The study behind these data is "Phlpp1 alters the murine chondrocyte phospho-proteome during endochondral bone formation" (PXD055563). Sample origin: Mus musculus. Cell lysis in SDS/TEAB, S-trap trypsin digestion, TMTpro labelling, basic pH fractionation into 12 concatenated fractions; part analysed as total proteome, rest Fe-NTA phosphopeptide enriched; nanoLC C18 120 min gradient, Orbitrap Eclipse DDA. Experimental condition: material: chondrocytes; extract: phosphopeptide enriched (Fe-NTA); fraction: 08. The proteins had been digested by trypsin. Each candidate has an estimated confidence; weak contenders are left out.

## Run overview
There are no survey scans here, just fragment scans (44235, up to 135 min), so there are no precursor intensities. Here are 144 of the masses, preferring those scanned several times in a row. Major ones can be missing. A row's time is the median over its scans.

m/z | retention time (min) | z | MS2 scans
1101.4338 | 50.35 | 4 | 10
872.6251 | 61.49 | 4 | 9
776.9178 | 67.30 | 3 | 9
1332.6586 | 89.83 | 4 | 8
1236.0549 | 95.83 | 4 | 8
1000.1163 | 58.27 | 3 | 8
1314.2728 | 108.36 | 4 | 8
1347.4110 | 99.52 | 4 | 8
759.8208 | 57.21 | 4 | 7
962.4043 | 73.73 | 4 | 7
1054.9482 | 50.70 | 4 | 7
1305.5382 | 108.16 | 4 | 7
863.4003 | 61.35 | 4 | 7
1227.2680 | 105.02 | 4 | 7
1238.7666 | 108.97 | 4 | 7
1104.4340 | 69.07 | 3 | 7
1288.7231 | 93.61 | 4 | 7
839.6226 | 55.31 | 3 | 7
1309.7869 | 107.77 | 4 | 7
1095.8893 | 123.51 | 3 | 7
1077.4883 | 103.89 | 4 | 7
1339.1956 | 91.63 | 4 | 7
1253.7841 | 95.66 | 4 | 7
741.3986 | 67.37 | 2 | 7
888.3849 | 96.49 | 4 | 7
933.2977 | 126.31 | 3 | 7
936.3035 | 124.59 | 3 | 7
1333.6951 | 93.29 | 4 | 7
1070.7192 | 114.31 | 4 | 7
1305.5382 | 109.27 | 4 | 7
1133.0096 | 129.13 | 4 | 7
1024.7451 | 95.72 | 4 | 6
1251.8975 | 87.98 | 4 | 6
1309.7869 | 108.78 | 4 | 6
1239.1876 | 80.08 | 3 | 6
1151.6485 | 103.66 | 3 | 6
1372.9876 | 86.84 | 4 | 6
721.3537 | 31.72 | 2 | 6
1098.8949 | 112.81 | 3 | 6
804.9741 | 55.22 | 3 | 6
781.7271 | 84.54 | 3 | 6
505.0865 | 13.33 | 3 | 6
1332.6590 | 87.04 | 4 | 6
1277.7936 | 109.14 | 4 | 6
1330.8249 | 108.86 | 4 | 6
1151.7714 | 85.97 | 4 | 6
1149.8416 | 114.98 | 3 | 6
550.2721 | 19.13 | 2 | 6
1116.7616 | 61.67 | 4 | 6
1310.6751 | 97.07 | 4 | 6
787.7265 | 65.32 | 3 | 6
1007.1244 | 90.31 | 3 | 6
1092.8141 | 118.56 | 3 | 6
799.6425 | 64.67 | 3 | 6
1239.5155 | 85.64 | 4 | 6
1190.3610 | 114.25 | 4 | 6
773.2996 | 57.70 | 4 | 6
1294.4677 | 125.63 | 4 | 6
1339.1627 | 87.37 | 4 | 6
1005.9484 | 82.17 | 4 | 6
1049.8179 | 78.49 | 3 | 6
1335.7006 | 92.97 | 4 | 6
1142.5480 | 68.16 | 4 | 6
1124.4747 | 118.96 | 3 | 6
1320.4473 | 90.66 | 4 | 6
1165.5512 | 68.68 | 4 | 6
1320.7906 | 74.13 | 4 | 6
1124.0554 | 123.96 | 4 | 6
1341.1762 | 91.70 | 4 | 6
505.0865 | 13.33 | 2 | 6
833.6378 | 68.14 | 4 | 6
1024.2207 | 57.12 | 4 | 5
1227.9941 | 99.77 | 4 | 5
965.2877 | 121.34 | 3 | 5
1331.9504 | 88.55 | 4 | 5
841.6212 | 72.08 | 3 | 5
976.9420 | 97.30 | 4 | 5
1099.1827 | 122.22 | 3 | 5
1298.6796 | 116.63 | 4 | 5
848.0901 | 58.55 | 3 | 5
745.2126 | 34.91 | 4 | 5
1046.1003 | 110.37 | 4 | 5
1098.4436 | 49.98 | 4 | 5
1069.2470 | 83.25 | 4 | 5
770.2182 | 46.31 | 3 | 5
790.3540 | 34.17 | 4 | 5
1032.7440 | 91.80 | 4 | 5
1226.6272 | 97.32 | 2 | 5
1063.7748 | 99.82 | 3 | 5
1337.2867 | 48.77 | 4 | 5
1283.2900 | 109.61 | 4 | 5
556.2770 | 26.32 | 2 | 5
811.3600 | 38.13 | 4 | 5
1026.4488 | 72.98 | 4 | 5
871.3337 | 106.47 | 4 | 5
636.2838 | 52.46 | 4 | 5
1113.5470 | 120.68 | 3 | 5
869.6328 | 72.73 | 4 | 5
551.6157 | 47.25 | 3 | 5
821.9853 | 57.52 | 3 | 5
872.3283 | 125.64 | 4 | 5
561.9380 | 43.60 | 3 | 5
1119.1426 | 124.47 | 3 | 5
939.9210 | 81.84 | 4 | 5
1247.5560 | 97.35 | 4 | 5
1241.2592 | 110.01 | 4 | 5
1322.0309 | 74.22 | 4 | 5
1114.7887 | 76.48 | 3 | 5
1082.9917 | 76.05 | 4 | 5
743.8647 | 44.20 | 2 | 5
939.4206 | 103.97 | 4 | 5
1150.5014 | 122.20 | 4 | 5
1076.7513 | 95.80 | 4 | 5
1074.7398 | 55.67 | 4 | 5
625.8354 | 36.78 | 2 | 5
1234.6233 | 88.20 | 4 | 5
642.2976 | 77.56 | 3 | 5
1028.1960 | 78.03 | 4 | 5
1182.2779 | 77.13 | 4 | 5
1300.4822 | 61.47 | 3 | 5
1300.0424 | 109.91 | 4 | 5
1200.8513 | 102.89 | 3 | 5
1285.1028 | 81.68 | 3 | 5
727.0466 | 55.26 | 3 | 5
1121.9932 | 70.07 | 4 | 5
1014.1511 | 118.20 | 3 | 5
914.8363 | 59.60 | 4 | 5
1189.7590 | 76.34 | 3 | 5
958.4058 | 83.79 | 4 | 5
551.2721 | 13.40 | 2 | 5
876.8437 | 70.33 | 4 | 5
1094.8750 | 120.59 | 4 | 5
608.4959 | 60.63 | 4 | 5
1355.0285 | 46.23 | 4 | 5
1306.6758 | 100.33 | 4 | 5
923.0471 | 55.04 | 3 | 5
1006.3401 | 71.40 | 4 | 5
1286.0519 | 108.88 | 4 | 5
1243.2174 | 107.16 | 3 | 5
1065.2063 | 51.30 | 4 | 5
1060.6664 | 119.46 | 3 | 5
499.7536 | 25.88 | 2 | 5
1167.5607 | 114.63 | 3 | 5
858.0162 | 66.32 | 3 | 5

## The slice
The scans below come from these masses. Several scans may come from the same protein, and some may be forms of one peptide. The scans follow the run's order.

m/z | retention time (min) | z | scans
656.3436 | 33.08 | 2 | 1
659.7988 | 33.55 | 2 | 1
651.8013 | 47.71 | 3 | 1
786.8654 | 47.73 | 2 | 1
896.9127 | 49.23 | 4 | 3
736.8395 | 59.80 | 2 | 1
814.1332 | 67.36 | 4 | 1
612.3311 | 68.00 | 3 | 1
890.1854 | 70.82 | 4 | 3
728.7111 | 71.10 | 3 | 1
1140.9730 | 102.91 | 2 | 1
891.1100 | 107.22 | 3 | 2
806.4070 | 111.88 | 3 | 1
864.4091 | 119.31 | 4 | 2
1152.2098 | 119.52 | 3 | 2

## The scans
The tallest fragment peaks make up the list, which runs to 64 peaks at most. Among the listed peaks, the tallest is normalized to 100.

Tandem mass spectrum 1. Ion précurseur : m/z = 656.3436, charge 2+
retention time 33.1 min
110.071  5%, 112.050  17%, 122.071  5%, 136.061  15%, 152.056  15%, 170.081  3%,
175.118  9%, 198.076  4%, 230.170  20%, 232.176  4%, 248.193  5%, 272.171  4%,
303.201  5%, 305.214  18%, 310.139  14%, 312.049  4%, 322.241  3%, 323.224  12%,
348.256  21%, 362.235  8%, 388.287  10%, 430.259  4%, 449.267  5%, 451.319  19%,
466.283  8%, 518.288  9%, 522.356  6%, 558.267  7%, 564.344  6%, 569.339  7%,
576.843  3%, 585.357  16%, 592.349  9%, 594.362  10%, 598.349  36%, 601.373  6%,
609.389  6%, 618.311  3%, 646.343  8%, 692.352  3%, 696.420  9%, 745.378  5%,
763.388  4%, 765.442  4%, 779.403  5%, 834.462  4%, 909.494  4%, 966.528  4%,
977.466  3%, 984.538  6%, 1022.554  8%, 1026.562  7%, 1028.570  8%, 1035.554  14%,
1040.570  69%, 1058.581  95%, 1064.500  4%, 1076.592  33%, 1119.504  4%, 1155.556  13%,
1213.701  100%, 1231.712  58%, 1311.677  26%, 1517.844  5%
Ion assignments:
ion	m/z
precursor	1311.677
y1	451.319
intact tag	305.214
y4	696.420
b3-H3PO4	518.288
b1	362.235
y2	522.356
y3	609.389
b2	449.267
b6-H3PO4	763.388
y5-H3PO4	765.442
b5-H3PO4	692.352
Match: (tmtpro)-GSS(ph)SSAK(tmtpro)
Confidence: 85%

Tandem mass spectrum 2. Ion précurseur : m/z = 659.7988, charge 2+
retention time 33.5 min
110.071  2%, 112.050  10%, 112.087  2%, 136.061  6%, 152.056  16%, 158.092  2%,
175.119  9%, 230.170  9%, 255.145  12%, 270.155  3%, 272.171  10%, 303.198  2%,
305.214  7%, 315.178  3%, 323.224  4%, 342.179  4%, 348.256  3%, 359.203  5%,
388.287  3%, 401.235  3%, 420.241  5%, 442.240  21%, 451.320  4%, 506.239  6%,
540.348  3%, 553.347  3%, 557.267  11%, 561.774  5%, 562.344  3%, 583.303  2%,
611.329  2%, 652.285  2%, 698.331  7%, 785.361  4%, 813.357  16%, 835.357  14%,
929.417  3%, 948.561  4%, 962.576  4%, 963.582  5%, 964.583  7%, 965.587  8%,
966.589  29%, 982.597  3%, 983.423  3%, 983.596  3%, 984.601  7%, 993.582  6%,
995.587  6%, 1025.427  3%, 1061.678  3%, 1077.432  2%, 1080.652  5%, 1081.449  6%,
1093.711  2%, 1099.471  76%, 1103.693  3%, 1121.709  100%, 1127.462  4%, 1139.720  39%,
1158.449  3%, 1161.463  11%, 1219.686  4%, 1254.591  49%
Ion assignments:
ion	m/z
y4-CH4SO	442.240
b4	813.357
y7-CH4SO	835.357
y2-NH3	255.145
y5-CH4SO	557.267
y2	272.171
y1	175.119
b3	698.331
intact tag	305.214
y4	506.239
b1	420.241
y3	359.203
y3-NH3	342.179
a4	785.361
b6-CH4SO	983.423
b2	583.303
y1-NH3	158.092
Imm-R-NH3	112.087
Match: (tmtpro)-DYDDM(ox)SPR
Confidence: 90%

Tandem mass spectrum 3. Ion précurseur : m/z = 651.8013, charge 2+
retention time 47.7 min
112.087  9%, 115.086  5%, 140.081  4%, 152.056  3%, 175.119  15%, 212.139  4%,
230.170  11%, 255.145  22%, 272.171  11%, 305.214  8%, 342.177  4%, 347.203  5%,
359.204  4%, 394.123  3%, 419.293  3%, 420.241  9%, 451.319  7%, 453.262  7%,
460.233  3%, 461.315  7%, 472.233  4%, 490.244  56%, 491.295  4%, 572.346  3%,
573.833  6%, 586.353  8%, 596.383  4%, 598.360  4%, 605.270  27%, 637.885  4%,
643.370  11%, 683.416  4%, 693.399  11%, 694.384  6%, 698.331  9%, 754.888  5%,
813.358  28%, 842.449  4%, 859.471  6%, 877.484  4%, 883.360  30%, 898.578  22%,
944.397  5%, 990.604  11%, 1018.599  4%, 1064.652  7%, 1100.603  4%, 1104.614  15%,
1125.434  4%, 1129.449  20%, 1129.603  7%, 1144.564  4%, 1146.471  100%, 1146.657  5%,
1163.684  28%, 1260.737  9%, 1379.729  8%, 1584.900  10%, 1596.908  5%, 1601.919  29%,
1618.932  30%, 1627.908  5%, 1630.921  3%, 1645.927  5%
Relative to scan 2, the neutral mass is about 16.00 Da lighter. The peaks in common include that scan's b1, b3, b4, y1, y2 and y3. Moved by the same mass: scan 2's y4 to 490.244.
Ion assignments:
ion	m/z
y4	490.244
y7	883.360
b4	813.358
y5	605.270
y2-NH3	255.145
y1	175.119
y2	272.171
b1	420.241
Imm-R-NH3	112.087
b3	698.331
intact tag	305.214
b5	944.397
y3	359.204
y3-NH3	342.177
y4-H2O	472.233
internal YDD	394.123
Match: (tmtpro)-DYDDMSPR
Confidence: 99%

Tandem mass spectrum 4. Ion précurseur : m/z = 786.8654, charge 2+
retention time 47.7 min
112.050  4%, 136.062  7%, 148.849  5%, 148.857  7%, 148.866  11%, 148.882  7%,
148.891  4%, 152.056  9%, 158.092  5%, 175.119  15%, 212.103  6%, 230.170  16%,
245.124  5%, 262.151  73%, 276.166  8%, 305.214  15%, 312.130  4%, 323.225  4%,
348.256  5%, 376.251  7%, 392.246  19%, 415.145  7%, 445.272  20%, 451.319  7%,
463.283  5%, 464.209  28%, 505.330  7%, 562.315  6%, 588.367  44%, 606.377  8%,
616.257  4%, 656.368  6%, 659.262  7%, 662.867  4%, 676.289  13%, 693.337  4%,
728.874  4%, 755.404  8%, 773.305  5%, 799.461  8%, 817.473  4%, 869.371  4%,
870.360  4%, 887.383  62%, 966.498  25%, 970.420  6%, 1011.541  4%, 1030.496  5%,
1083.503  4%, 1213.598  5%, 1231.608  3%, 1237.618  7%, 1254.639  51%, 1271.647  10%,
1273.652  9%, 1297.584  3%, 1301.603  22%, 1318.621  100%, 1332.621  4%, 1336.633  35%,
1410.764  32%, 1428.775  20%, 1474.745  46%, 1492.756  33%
Ion assignments:
ion	m/z
y2	262.151
y8	887.383
b3-H3PO4	588.367
y4	464.209
b1	392.246
intact tag	305.214
y1	175.119
y6	676.289
b5-H3PO4	799.461
b2	505.330
internal PDSD	415.145
y6-NH3	659.262
y9-H3PO4	970.420
y2-NH3	245.124
b9-H3PO4	1213.598
y7-NH3	773.305
y1-NH3	158.092
b7-H3PO4	1011.541
y10-H3PO4	1083.503
y8-NH3	870.360
y8-H2O	869.371
Match: (tmtpro)-SLT(ph)PNPDSDSR
Confidence: 99%

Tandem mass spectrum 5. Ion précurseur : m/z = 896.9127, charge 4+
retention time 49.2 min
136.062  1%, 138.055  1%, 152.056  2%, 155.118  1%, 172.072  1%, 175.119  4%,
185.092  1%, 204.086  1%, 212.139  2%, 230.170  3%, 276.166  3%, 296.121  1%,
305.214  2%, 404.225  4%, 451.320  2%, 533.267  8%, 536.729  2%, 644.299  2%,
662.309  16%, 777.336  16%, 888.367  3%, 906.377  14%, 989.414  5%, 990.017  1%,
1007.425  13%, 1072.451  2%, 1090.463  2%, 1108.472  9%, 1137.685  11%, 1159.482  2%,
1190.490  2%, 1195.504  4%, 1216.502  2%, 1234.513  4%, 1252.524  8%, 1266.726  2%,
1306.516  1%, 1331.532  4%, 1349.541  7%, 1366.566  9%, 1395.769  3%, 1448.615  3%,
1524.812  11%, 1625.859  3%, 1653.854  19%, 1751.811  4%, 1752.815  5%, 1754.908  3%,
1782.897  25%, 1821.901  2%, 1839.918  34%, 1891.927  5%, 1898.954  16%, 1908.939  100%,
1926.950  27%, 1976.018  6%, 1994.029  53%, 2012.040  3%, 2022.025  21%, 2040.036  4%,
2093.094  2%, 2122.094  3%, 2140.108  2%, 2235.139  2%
Ion assignments:
ion	m/z
b11-H3PO4	1908.939
b10	1839.918
b9	1782.897
b12-H3PO4	2022.025
b8	1653.854
y6	777.336
y5	662.309
y7	906.377
y8	1007.425
b4	1137.685
b7	1524.812
y12	1366.566
y9	1108.472
y11	1252.524
y4	533.267
y12-NH3	1349.541
y8-H2O	989.414
y1	175.119
y3	404.225
y10	1195.504
y11-H2O	1234.513
b6	1395.769
y7-H2O	888.367
a8	1625.859
a9	1754.908
y2	276.166
y13-NH3	1448.615
b10-H2O	1821.901
intact tag	305.214
b5	1266.726
y9-H2O	1090.463
b14-H3PO4	2235.139
y5-H2O	644.299
internal NG	172.072
Match: (tmtpro)-K(tmtpro)REDEEEEEGS(ph)IVNGSTTEDEEQTR
Confidence: 99%

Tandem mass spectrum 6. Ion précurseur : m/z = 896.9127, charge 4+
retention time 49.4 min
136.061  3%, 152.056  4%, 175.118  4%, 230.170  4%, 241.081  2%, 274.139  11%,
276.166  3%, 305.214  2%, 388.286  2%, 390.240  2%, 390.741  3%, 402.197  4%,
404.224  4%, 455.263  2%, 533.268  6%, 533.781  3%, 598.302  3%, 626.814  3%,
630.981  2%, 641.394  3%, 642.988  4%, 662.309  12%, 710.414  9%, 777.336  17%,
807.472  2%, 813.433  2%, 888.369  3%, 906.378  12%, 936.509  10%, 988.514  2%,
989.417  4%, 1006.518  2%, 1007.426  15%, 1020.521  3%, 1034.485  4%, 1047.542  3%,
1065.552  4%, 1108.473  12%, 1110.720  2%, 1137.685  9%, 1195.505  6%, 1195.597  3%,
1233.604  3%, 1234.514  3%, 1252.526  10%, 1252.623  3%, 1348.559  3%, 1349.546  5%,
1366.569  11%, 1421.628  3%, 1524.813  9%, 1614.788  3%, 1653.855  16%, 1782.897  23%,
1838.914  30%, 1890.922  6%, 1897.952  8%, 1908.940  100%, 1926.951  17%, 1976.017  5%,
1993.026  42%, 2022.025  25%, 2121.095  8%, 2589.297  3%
The same precursor as scan 5 and at about the same time. Shared peaks include that scan's y5, y6, y7, y8, y9, y10, y11 and y12.
Ion assignments:
ion	m/z
b11-H3PO4	1908.940
b12-H3PO4	2022.025
b9	1782.897
y6	777.336
b8	1653.855
y8	1007.426
y7	906.378
y5	662.309
y9	1108.473
y12	1366.569
y11	1252.526
b7	1524.813
b4	1137.685
b13-H3PO4	2121.095
y4	533.268
y10	1195.505
y12-NH3	1349.546
y1	175.118
y8-H2O	989.417
y3	404.224
y2	276.166
y11-H2O	1234.514
y7-H2O	888.369
y12-H2O	1348.559
intact tag	305.214
Match: (tmtpro)-K(tmtpro)REDEEEEEGS(ph)IVNGSTTEDEEQTR
Confidence: 99%

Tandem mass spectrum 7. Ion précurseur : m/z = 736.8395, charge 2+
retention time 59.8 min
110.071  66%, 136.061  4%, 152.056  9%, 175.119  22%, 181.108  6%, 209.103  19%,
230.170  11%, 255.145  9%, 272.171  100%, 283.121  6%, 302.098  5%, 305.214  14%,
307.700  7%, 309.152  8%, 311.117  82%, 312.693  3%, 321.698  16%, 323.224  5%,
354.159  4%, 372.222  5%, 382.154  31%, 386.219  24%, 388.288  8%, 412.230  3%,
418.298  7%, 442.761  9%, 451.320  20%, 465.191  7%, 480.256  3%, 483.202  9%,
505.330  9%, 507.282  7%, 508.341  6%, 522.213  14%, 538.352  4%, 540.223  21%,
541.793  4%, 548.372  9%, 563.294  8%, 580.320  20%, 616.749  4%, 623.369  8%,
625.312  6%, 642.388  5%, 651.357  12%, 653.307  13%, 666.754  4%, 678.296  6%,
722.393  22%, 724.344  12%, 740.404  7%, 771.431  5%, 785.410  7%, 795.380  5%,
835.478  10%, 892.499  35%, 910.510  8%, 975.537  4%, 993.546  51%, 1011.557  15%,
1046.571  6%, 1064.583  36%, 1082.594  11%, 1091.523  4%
Ion assignments:
ion	m/z
y2	272.171
b2	311.117
Imm-H	110.071
y11-H3PO4	993.546
y12-H3PO4	1064.583
y10-H3PO4	892.499
b3	382.154
y8-H3PO4	722.393
y1	175.119
b5	540.223
y6-H3PO4	580.320
internal HA	209.103
b5-H2O	522.213
b6	653.307
b7	724.344
y7-H3PO4	651.357
y9-H3PO4	835.478
b4	483.202
y2-NH3	255.145
b4-H2O	465.191
y6	678.296
a2	283.121
a6	625.312
internal HA-CO	181.108
b8	795.380
a3	354.159
y11	1091.523
y4-H3PO4	412.230
Match: (ac)-MHATGLAAPAGT(ph)PR
Confidence: 99%

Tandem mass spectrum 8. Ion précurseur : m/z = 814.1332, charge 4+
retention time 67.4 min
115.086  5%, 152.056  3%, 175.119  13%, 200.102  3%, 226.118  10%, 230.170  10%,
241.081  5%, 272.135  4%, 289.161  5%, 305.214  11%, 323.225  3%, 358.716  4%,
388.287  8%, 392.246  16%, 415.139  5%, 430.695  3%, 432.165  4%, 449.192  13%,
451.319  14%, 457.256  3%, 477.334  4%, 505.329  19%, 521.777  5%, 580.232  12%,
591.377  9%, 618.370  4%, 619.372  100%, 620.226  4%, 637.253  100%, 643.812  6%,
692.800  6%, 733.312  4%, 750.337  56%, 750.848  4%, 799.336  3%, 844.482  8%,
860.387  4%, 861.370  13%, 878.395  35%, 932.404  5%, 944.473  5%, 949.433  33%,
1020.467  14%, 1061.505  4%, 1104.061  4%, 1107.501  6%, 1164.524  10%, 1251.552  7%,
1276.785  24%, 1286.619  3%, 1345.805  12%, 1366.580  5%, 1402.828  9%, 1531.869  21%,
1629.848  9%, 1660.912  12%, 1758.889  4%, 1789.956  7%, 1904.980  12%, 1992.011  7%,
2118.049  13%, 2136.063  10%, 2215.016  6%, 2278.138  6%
Ion assignments:
ion	m/z
b3	619.372
y5	637.253
y6	750.337
y7	878.395
y8	949.433
b6	1276.785
b9-H3PO4	1531.869
b2	505.329
b1	392.246
y9	1020.467
y1	175.119
y7-NH3	861.370
y3	449.192
b10-H3PO4	1660.912
b12-H3PO4	1904.980
y4	580.232
b7-H3PO4	1345.805
intact tag	305.214
internal PQ	226.118
y11	1164.524
b15-H3PO4	2136.063
a3	591.377
b9	1629.848
b8-H3PO4	1402.828
b5	844.482
b13-H3PO4	1992.011
y12	1251.552
b11-H3PO4	1789.956
b17-H3PO4	2278.138
y10	1107.501
y13	1366.580
b11^2	944.473
y8-NH3	932.404
y2	289.161
y3-NH3	432.165
b10	1758.889
b16-H3PO4^2	1104.061
a2	477.334
y2-NH3	272.135
y5-NH3	620.226
y6-NH3	733.312
internal AQ	200.102
Match: (tmtpro)-SLNPQK(tmtpro)S(ph)GEEEDSGSAAQLGMC(cam)NR
Confidence: 99%

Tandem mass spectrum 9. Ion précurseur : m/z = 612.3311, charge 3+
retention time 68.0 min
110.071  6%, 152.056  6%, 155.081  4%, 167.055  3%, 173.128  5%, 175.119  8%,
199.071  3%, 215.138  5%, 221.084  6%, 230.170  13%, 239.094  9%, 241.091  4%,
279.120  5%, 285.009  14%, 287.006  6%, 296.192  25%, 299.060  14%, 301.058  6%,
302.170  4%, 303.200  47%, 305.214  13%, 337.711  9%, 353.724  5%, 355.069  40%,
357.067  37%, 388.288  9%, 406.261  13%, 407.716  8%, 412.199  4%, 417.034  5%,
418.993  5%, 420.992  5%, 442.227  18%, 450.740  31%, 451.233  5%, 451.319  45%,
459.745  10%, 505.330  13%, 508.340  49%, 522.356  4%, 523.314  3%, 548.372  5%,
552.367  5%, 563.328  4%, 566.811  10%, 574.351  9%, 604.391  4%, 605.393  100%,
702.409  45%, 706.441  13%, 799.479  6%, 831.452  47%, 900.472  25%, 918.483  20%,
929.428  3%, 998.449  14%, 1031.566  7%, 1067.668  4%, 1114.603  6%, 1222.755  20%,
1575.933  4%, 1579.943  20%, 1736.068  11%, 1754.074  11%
Ion assignments:
ion	m/z
y3	605.393
y2	508.340
b5-H3PO4	831.452
y3^2	303.200
b4-H3PO4	702.409
y1	451.319
b6-H3PO4	918.483
b6-H2O	998.449
y4	706.441
b1	406.261
intact tag	305.214
b2	505.330
b3-H3PO4	574.351
b7-H3PO4	1031.566
y4^2	353.724
internal LT	215.138
internal SLT	302.170
internal PG	155.081
b5	929.428
Match: (tmtpro)-TVS(ph)QESLTPGK(tmtpro)
Confidence: 99%

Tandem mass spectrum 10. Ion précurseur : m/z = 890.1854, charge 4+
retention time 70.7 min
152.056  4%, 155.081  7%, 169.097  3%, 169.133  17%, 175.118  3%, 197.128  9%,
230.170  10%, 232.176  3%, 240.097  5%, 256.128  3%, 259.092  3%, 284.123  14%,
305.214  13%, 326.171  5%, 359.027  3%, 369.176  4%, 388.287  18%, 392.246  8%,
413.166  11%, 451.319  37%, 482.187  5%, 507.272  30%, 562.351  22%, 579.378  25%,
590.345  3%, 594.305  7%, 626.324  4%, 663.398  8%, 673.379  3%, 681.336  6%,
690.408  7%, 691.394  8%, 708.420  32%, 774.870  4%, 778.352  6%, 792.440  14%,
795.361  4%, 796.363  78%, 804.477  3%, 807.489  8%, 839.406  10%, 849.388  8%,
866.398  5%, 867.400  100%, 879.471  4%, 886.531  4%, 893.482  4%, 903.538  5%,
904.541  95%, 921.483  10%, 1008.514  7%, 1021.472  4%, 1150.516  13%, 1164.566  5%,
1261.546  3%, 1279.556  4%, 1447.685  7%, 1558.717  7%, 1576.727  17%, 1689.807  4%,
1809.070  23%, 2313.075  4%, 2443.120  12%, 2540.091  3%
Ion assignments:
ion	m/z
y5	904.541
y1	451.319
y3	708.420
b2	507.272
y2	579.378
y10	1809.070
y2-NH3	562.351
internal PV-CO	169.133
internal DAP	284.123
internal ETEK(tmtpro)	792.440
intact tag	305.214
b18-H3PO4	2443.120
internal PGEE	413.166
internal PV	197.128
y3-NH3	691.394
y4	807.489
b6-H3PO4	849.388
internal TEK(tmtpro)	663.398
b1	392.246
y3-H2O	690.408
internal PG	155.081
b5-H3PO4	778.352
internal PVE	326.171
y5-H2O	886.531
internal EK(tmtpro)EI	804.477
b10-H3PO4	1261.546
internal AP	169.097
internal EE	259.092
Match: (tmtpro)-SN(deam)S(ph)SDAPGEESSSETEK(tmtpro)EIPVEQK(tmtpro)
Confidence: 90%

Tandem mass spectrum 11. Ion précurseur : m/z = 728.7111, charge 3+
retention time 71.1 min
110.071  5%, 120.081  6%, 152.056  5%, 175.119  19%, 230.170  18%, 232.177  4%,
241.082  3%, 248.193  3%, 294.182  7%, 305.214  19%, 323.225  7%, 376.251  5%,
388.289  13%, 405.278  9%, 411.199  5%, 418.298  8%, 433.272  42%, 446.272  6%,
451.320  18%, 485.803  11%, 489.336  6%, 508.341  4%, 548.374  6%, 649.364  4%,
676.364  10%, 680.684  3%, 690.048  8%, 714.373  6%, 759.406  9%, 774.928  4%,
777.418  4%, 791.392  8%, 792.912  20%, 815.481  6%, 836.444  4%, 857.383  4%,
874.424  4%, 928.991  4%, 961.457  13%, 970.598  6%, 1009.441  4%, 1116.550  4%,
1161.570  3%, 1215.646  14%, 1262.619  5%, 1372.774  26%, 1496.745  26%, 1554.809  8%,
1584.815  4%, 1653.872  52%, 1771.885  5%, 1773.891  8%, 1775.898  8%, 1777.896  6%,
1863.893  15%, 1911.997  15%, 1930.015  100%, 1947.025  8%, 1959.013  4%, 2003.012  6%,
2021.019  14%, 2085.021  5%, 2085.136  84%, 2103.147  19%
Ion assignments:
ion	m/z
y12-H3PO4	1653.872
b1	433.272
y9	1372.774
intact tag	305.214
y1	175.119
y5^2	485.803
a1	405.278
b4-H3PO4	714.373
y5	970.598
b8-H3PO4	1116.550
b9-H3PO4^2	774.928
Match: (tmtpro)-QPS(ph)DSSIDK(tmtpro)YVTR
Confidence: 85%

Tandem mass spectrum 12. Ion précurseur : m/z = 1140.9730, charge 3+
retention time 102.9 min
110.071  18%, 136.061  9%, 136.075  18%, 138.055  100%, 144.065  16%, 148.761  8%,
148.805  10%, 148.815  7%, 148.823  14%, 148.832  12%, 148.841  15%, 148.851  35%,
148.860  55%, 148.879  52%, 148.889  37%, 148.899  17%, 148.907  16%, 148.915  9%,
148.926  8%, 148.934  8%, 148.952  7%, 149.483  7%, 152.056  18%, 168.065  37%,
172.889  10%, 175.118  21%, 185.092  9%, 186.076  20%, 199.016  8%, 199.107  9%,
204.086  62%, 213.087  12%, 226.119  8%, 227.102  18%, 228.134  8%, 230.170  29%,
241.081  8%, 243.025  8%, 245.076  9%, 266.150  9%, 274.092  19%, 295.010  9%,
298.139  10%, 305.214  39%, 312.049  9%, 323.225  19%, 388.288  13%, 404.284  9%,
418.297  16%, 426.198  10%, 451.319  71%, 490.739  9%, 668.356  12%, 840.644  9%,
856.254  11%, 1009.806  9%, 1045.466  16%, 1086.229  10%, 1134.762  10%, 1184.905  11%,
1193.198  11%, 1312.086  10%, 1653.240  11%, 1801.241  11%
Ion assignments: none made
Match: no reliable match

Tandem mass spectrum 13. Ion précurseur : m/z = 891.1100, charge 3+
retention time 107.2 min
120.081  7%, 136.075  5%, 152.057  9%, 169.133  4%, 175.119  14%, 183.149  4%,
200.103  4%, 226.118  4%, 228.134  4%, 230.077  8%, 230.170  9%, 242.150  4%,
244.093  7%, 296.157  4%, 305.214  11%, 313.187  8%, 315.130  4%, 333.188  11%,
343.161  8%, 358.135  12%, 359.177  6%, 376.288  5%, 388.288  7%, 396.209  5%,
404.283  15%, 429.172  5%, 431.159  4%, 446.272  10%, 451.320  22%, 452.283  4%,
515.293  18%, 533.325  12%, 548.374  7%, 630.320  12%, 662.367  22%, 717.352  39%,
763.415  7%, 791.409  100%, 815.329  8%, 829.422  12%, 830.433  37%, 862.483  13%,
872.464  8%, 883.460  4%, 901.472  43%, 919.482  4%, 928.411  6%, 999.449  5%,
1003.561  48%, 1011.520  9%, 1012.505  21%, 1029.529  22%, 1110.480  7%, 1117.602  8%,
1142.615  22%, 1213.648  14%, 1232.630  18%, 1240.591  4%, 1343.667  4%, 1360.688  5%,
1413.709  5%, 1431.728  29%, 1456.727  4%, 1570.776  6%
Ion assignments:
ion	m/z
b4	791.409
b6	1003.561
y9-H3PO4	901.472
y7-H3PO4	717.352
y8-H3PO4	830.433
b10	1431.728
b3	662.367
y11-H3PO4	1142.615
y10-H3PO4	1029.529
y5-H3PO4	515.293
b8	1232.630
b1	404.283
y12-H3PO4	1213.648
y1	175.119
y6-H3PO4	630.320
internal NDQ	358.135
b2	533.325
y3	333.188
intact tag	305.214
y4	446.272
y7	815.329
internal IND	343.161
b7	1117.602
b5-H2O	872.464
internal ND	230.077
internal QAL	313.187
y10-NH3	1110.480
a4	763.415
internal DQ	244.093
y8	928.411
y7-H3PO4^2	359.177
y15-H3PO4	1570.776
y9	999.449
b10-H2O	1413.709
internal NDQA	429.172
b9	1360.688
a1	376.288
internal IN	228.134
y14-H3PO4	1456.727
y11	1240.591
internal QA	200.103
internal LQ	242.150
internal DQA	315.130
b9-NH3	1343.667
Match: (tmtpro)-VEEEVINDQALQALSDS(ph)LGTR
Confidence: 99%

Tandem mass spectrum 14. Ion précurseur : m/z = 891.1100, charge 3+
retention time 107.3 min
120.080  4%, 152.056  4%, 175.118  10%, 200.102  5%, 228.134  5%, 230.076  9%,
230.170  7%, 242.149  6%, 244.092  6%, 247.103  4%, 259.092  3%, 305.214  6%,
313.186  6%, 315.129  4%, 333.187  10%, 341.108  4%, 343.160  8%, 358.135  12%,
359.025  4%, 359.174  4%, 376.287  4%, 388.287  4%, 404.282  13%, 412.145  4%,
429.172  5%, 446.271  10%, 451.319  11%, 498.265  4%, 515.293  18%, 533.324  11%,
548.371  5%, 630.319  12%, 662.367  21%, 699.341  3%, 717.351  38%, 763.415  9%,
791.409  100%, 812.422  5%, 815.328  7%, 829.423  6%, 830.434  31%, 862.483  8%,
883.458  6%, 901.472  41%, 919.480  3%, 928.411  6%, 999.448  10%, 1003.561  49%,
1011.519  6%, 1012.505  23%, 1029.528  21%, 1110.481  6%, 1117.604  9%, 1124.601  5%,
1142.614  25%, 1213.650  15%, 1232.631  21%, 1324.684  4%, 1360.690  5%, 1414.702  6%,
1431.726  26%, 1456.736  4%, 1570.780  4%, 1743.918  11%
The same precursor as scan 13 and at about the same time. Recurring here: scan 13's b9, b10, y1, y3, y4, y7, y8 and y9.
Ion assignments:
ion	m/z
b4	791.409
b6	1003.561
y9-H3PO4	901.472
y7-H3PO4	717.351
y8-H3PO4	830.434
b10	1431.726
y11-H3PO4	1142.614
y10-H3PO4	1029.528
b3	662.367
b8	1232.631
y5-H3PO4	515.293
y12-H3PO4	1213.650
b1	404.282
y6-H3PO4	630.319
internal NDQ	358.135
b2	533.324
b13	1743.918
y1	175.118
y4	446.271
y3	333.187
y9	999.448
b7	1117.604
internal ND	230.076
a4	763.415
internal IND	343.160
y7	815.328
internal DQ	244.092
y8	928.411
b10-NH3	1414.702
y10-NH3	1110.481
internal QAL	313.186
internal LQ	242.149
intact tag	305.214
internal IN	228.134
internal NDQA	429.172
internal QA	200.102
b9	1360.690
internal DQA	315.129
y14-H3PO4	1456.736
y15-H3PO4	1570.780
a1	376.287
internal EE	259.092
Match: (tmtpro)-VEEEVINDQALQALSDS(ph)LGTR
Confidence: 99%

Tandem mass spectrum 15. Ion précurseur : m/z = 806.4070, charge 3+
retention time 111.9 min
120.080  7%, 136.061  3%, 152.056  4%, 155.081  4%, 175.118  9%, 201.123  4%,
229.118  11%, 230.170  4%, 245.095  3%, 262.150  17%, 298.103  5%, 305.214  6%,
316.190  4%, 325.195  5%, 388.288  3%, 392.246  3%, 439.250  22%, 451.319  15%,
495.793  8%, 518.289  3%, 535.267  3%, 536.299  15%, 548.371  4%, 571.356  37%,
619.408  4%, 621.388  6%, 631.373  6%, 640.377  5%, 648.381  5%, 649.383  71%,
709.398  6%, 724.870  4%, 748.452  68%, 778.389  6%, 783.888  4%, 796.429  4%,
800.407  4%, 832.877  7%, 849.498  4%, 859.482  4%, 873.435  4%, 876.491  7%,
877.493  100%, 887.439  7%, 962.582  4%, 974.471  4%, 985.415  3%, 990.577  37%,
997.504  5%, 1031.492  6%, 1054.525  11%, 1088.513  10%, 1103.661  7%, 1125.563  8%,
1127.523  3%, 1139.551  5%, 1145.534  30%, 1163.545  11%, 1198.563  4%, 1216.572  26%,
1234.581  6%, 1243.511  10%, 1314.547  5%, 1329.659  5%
Ion assignments:
ion	m/z
b6	877.493
b4	649.383
b5	748.452
b7	990.577
y5	571.356
y12-H3PO4	1145.534
y13-H3PO4	1216.572
y2	262.150
b3	536.299
internal VE	229.118
y12	1243.511
y11-H3PO4	1088.513
y1	175.118
y8-H3PO4	887.439
b8	1103.661
intact tag	305.214
b4-H2O	631.373
y10-H3PO4	1031.492
a4	621.388
y13	1314.547
y14-H3PO4	1329.659
y6-H3PO4	640.377
precursor-H2O^3	800.407
a6	849.498
internal SI	201.123
b6-H2O	859.482
y9-H3PO4	974.471
a7	962.582
y8	985.415
b3-H2O	518.289
b1	392.246
Match: (tmtpro)-SGSIVELLAGGGSSC(cam)S(ph)PVLSR
Confidence: 99%

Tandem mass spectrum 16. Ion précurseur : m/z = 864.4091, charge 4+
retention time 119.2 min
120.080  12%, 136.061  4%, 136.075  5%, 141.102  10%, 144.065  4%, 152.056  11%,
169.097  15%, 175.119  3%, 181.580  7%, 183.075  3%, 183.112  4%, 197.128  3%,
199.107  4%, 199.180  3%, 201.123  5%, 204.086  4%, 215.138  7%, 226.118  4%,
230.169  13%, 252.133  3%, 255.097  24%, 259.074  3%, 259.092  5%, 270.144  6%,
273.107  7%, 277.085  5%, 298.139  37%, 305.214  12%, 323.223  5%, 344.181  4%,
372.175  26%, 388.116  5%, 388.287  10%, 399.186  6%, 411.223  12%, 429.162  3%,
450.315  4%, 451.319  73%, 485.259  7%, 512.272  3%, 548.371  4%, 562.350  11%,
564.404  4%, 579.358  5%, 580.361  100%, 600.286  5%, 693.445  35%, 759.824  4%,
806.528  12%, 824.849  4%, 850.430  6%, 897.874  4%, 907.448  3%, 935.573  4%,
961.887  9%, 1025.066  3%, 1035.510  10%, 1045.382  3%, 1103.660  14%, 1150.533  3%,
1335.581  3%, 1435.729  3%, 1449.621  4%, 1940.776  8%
Ion assignments:
ion	m/z
y2	580.361
y1	451.319
internal PAE	298.139
y3	693.445
b3	372.175
b2-H2O	255.097
internal PA	169.097
y7	1103.660
intact tag	305.214
internal PAEL	411.223
y4	806.528
y2-H2O	562.350
b9	1035.510
internal PA-CO	141.102
b18-H2O	1940.776
b2	273.107
b4	485.259
b7	850.430
internal EE	259.092
internal EM(ox)	277.085
b5	600.286
b17-NH3^2	897.874
b1	144.065
y5	935.573
a3	344.181
b14-NH3	1449.621
b10	1150.533
internal EM(ox)-H2O	259.074
b8	907.448
Match: (ac)-TEVLDLHGQDSDGGSEEM(ox)VLT(ph)PAELIEK(tmtpro)
Confidence: 40%
Not ruled out: (ac)-TEVLDLHGQDSDGGS(ph)EEM(ox)VLTPAELIEK(tmtpro), 30%; (ac)-TEVLDLHGQDS(ph)DGGSEEM(ox)VLTPAELIEK(tmtpro), 30%
The site of the modification is ambiguous.

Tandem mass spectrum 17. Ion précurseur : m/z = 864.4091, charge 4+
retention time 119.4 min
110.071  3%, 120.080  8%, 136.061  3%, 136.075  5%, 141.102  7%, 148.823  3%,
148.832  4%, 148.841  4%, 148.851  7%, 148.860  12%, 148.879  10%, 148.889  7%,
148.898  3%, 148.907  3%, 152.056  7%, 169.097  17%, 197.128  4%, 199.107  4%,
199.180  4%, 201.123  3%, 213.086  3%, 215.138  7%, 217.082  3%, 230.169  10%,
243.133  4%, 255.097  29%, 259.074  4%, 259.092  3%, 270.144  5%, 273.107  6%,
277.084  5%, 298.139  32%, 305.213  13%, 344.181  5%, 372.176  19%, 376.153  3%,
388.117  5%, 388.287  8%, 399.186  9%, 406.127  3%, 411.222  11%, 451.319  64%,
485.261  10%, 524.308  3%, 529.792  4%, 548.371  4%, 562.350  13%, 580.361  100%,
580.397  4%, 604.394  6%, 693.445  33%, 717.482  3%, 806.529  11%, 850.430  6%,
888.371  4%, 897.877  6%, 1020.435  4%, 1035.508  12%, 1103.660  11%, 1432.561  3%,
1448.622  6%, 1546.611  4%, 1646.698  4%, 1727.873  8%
Ion assignments:
ion	m/z
y2	580.361
y1	451.319
y3	693.445
internal PAE	298.139
b2-H2O	255.097
b3	372.176
internal PA	169.097
intact tag	305.213
y2-H2O	562.350
b9	1035.508
y4	806.529
internal PAEL	411.222
y7	1103.660
b4	485.261
internal TPAE	399.186
internal PA-CO	141.102
internal LT	215.138
b14-H3PO4	1448.622
b2	273.107
b7	850.430
a3	344.181
internal TPA	270.144
internal EEM(ox)-H2O	388.117
internal EM(ox)	277.084
b19-H3PO4^2	1020.435
internal TP	199.107
internal EL	243.133
internal LT-H2O	197.128
internal EM(ox)-H2O	259.074
b14	1546.611
internal PAELI	524.308
Imm-H	110.071
internal EEM(ox)	406.127
b12	1432.561
internal SE	217.082
internal EE	259.092
internal EM(ox)V	376.153
Match: (ac)-TEVLDLHGQDS(ph)DGGSEEM(ox)VLTPAELIEK(tmtpro)
Confidence: 80%
Not ruled out: (ac)-TEVLDLHGQDSDGGSEEM(ox)VLT(ph)PAELIEK(tmtpro), 5%
The site of the modification is ambiguous.

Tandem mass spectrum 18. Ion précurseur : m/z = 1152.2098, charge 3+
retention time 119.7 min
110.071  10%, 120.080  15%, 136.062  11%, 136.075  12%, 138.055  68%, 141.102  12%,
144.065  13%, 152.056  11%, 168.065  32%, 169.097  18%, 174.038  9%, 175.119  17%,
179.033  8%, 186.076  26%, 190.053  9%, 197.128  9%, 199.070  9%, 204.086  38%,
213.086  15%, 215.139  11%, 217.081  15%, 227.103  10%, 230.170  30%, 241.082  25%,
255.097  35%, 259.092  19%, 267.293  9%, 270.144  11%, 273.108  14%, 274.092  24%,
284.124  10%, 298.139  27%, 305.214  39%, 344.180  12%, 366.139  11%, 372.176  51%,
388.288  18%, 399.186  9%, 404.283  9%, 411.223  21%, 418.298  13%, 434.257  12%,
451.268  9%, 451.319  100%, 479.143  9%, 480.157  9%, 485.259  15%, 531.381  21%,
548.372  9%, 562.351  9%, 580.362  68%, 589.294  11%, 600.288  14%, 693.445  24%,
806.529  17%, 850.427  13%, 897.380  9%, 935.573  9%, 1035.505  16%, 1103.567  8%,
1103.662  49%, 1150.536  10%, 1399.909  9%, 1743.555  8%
Ion assignments:
ion	m/z
y1	451.319
y2	580.362
b3	372.176
y7	1103.662
intact tag	305.214
b2-H2O	255.097
internal PAE	298.139
y3	693.445
internal PAEL	411.223
y4	806.529
b9	1035.505
b4	485.259
b2	273.108
b5	600.288
b7	850.427
b1	144.065
a3	344.180
b10	1150.536
Imm-H	110.071
b17-H2O^2	897.380
y5	935.573
y2-H2O	562.351
Match: (ac)-TEVLDLHGQDSDGGSEEM(ox)VLT(ph)PAELIEK(tmtpro)
Confidence: 40%
Not ruled out: (ac)-TEVLDLHGQDS(ph)DGGSEEM(ox)VLTPAELIEK(tmtpro), 30%; (ac)-TEVLDLHGQDSDGGS(ph)EEM(ox)VLTPAELIEK(tmtpro), 25%
The site of the modification is ambiguous.

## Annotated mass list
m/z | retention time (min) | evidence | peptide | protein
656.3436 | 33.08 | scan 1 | (tmtpro)-GSS(ph)SSAK(tmtpro) | Rbm15b
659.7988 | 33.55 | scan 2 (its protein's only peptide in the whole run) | (tmtpro)-DYDDM(ox)SPR | Hnrnpk (rests on one peptide)
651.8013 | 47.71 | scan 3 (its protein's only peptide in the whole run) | (tmtpro)-DYDDMSPR | Hnrnpk (rests on one peptide)
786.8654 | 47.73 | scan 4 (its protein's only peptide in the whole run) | (tmtpro)-SLT(ph)PNPDSDSR | Ung (rests on one peptide)
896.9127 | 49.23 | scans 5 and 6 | (tmtpro)-K(tmtpro)REDEEEEEGS(ph)IVNGSTTEDEEQTR | Nexn
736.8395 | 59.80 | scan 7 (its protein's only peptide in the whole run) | (ac)-MHATGLAAPAGT(ph)PR | Yif1b (rests on one peptide)
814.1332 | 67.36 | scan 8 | (tmtpro)-SLNPQK(tmtpro)S(ph)GEEEDSGSAAQLGMC(cam)NR | Htt
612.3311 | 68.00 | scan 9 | (tmtpro)-TVS(ph)QESLTPGK(tmtpro) | Nexn
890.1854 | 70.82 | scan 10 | (tmtpro)-SN(deam)S(ph)SDAPGEESSSETEK(tmtpro)EIPVEQK(tmtpro) | Ddx21
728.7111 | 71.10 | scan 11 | (tmtpro)-QPS(ph)DSSIDK(tmtpro)YVTR | Htt
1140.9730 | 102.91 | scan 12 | no label | -
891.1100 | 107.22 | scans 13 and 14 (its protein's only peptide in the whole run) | (tmtpro)-VEEEVINDQALQALSDS(ph)LGTR | Cast (rests on one peptide)
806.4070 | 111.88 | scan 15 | (tmtpro)-SGSIVELLAGGGSSC(cam)S(ph)PVLSR | Htt
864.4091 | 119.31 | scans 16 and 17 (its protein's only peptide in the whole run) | (ac)-TEVLDLHGQDS(ph)DGGSEEM(ox)VLTPAELIEK(tmtpro) (site uncertain) | Gins4 (rests on one peptide)
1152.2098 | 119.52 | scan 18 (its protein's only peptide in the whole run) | (ac)-TEVLDLHGQDSDGGSEEM(ox)VLT(ph)PAELIEK(tmtpro) (site uncertain) | Gins4 (rests on one peptide)

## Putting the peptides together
- Scans 5, 6 and 9: 2 peptides of Nexilin (Nexn, Q7TPW1). These scans cover residues 294-304 and 485-509 of its 607 residues.
- Scans 8, 11 and 15: 3 peptides of Huntingtin (Htt, P42859). These scans cover residues 396-416, 618-630 and 1847-1870 of its 3119 residues.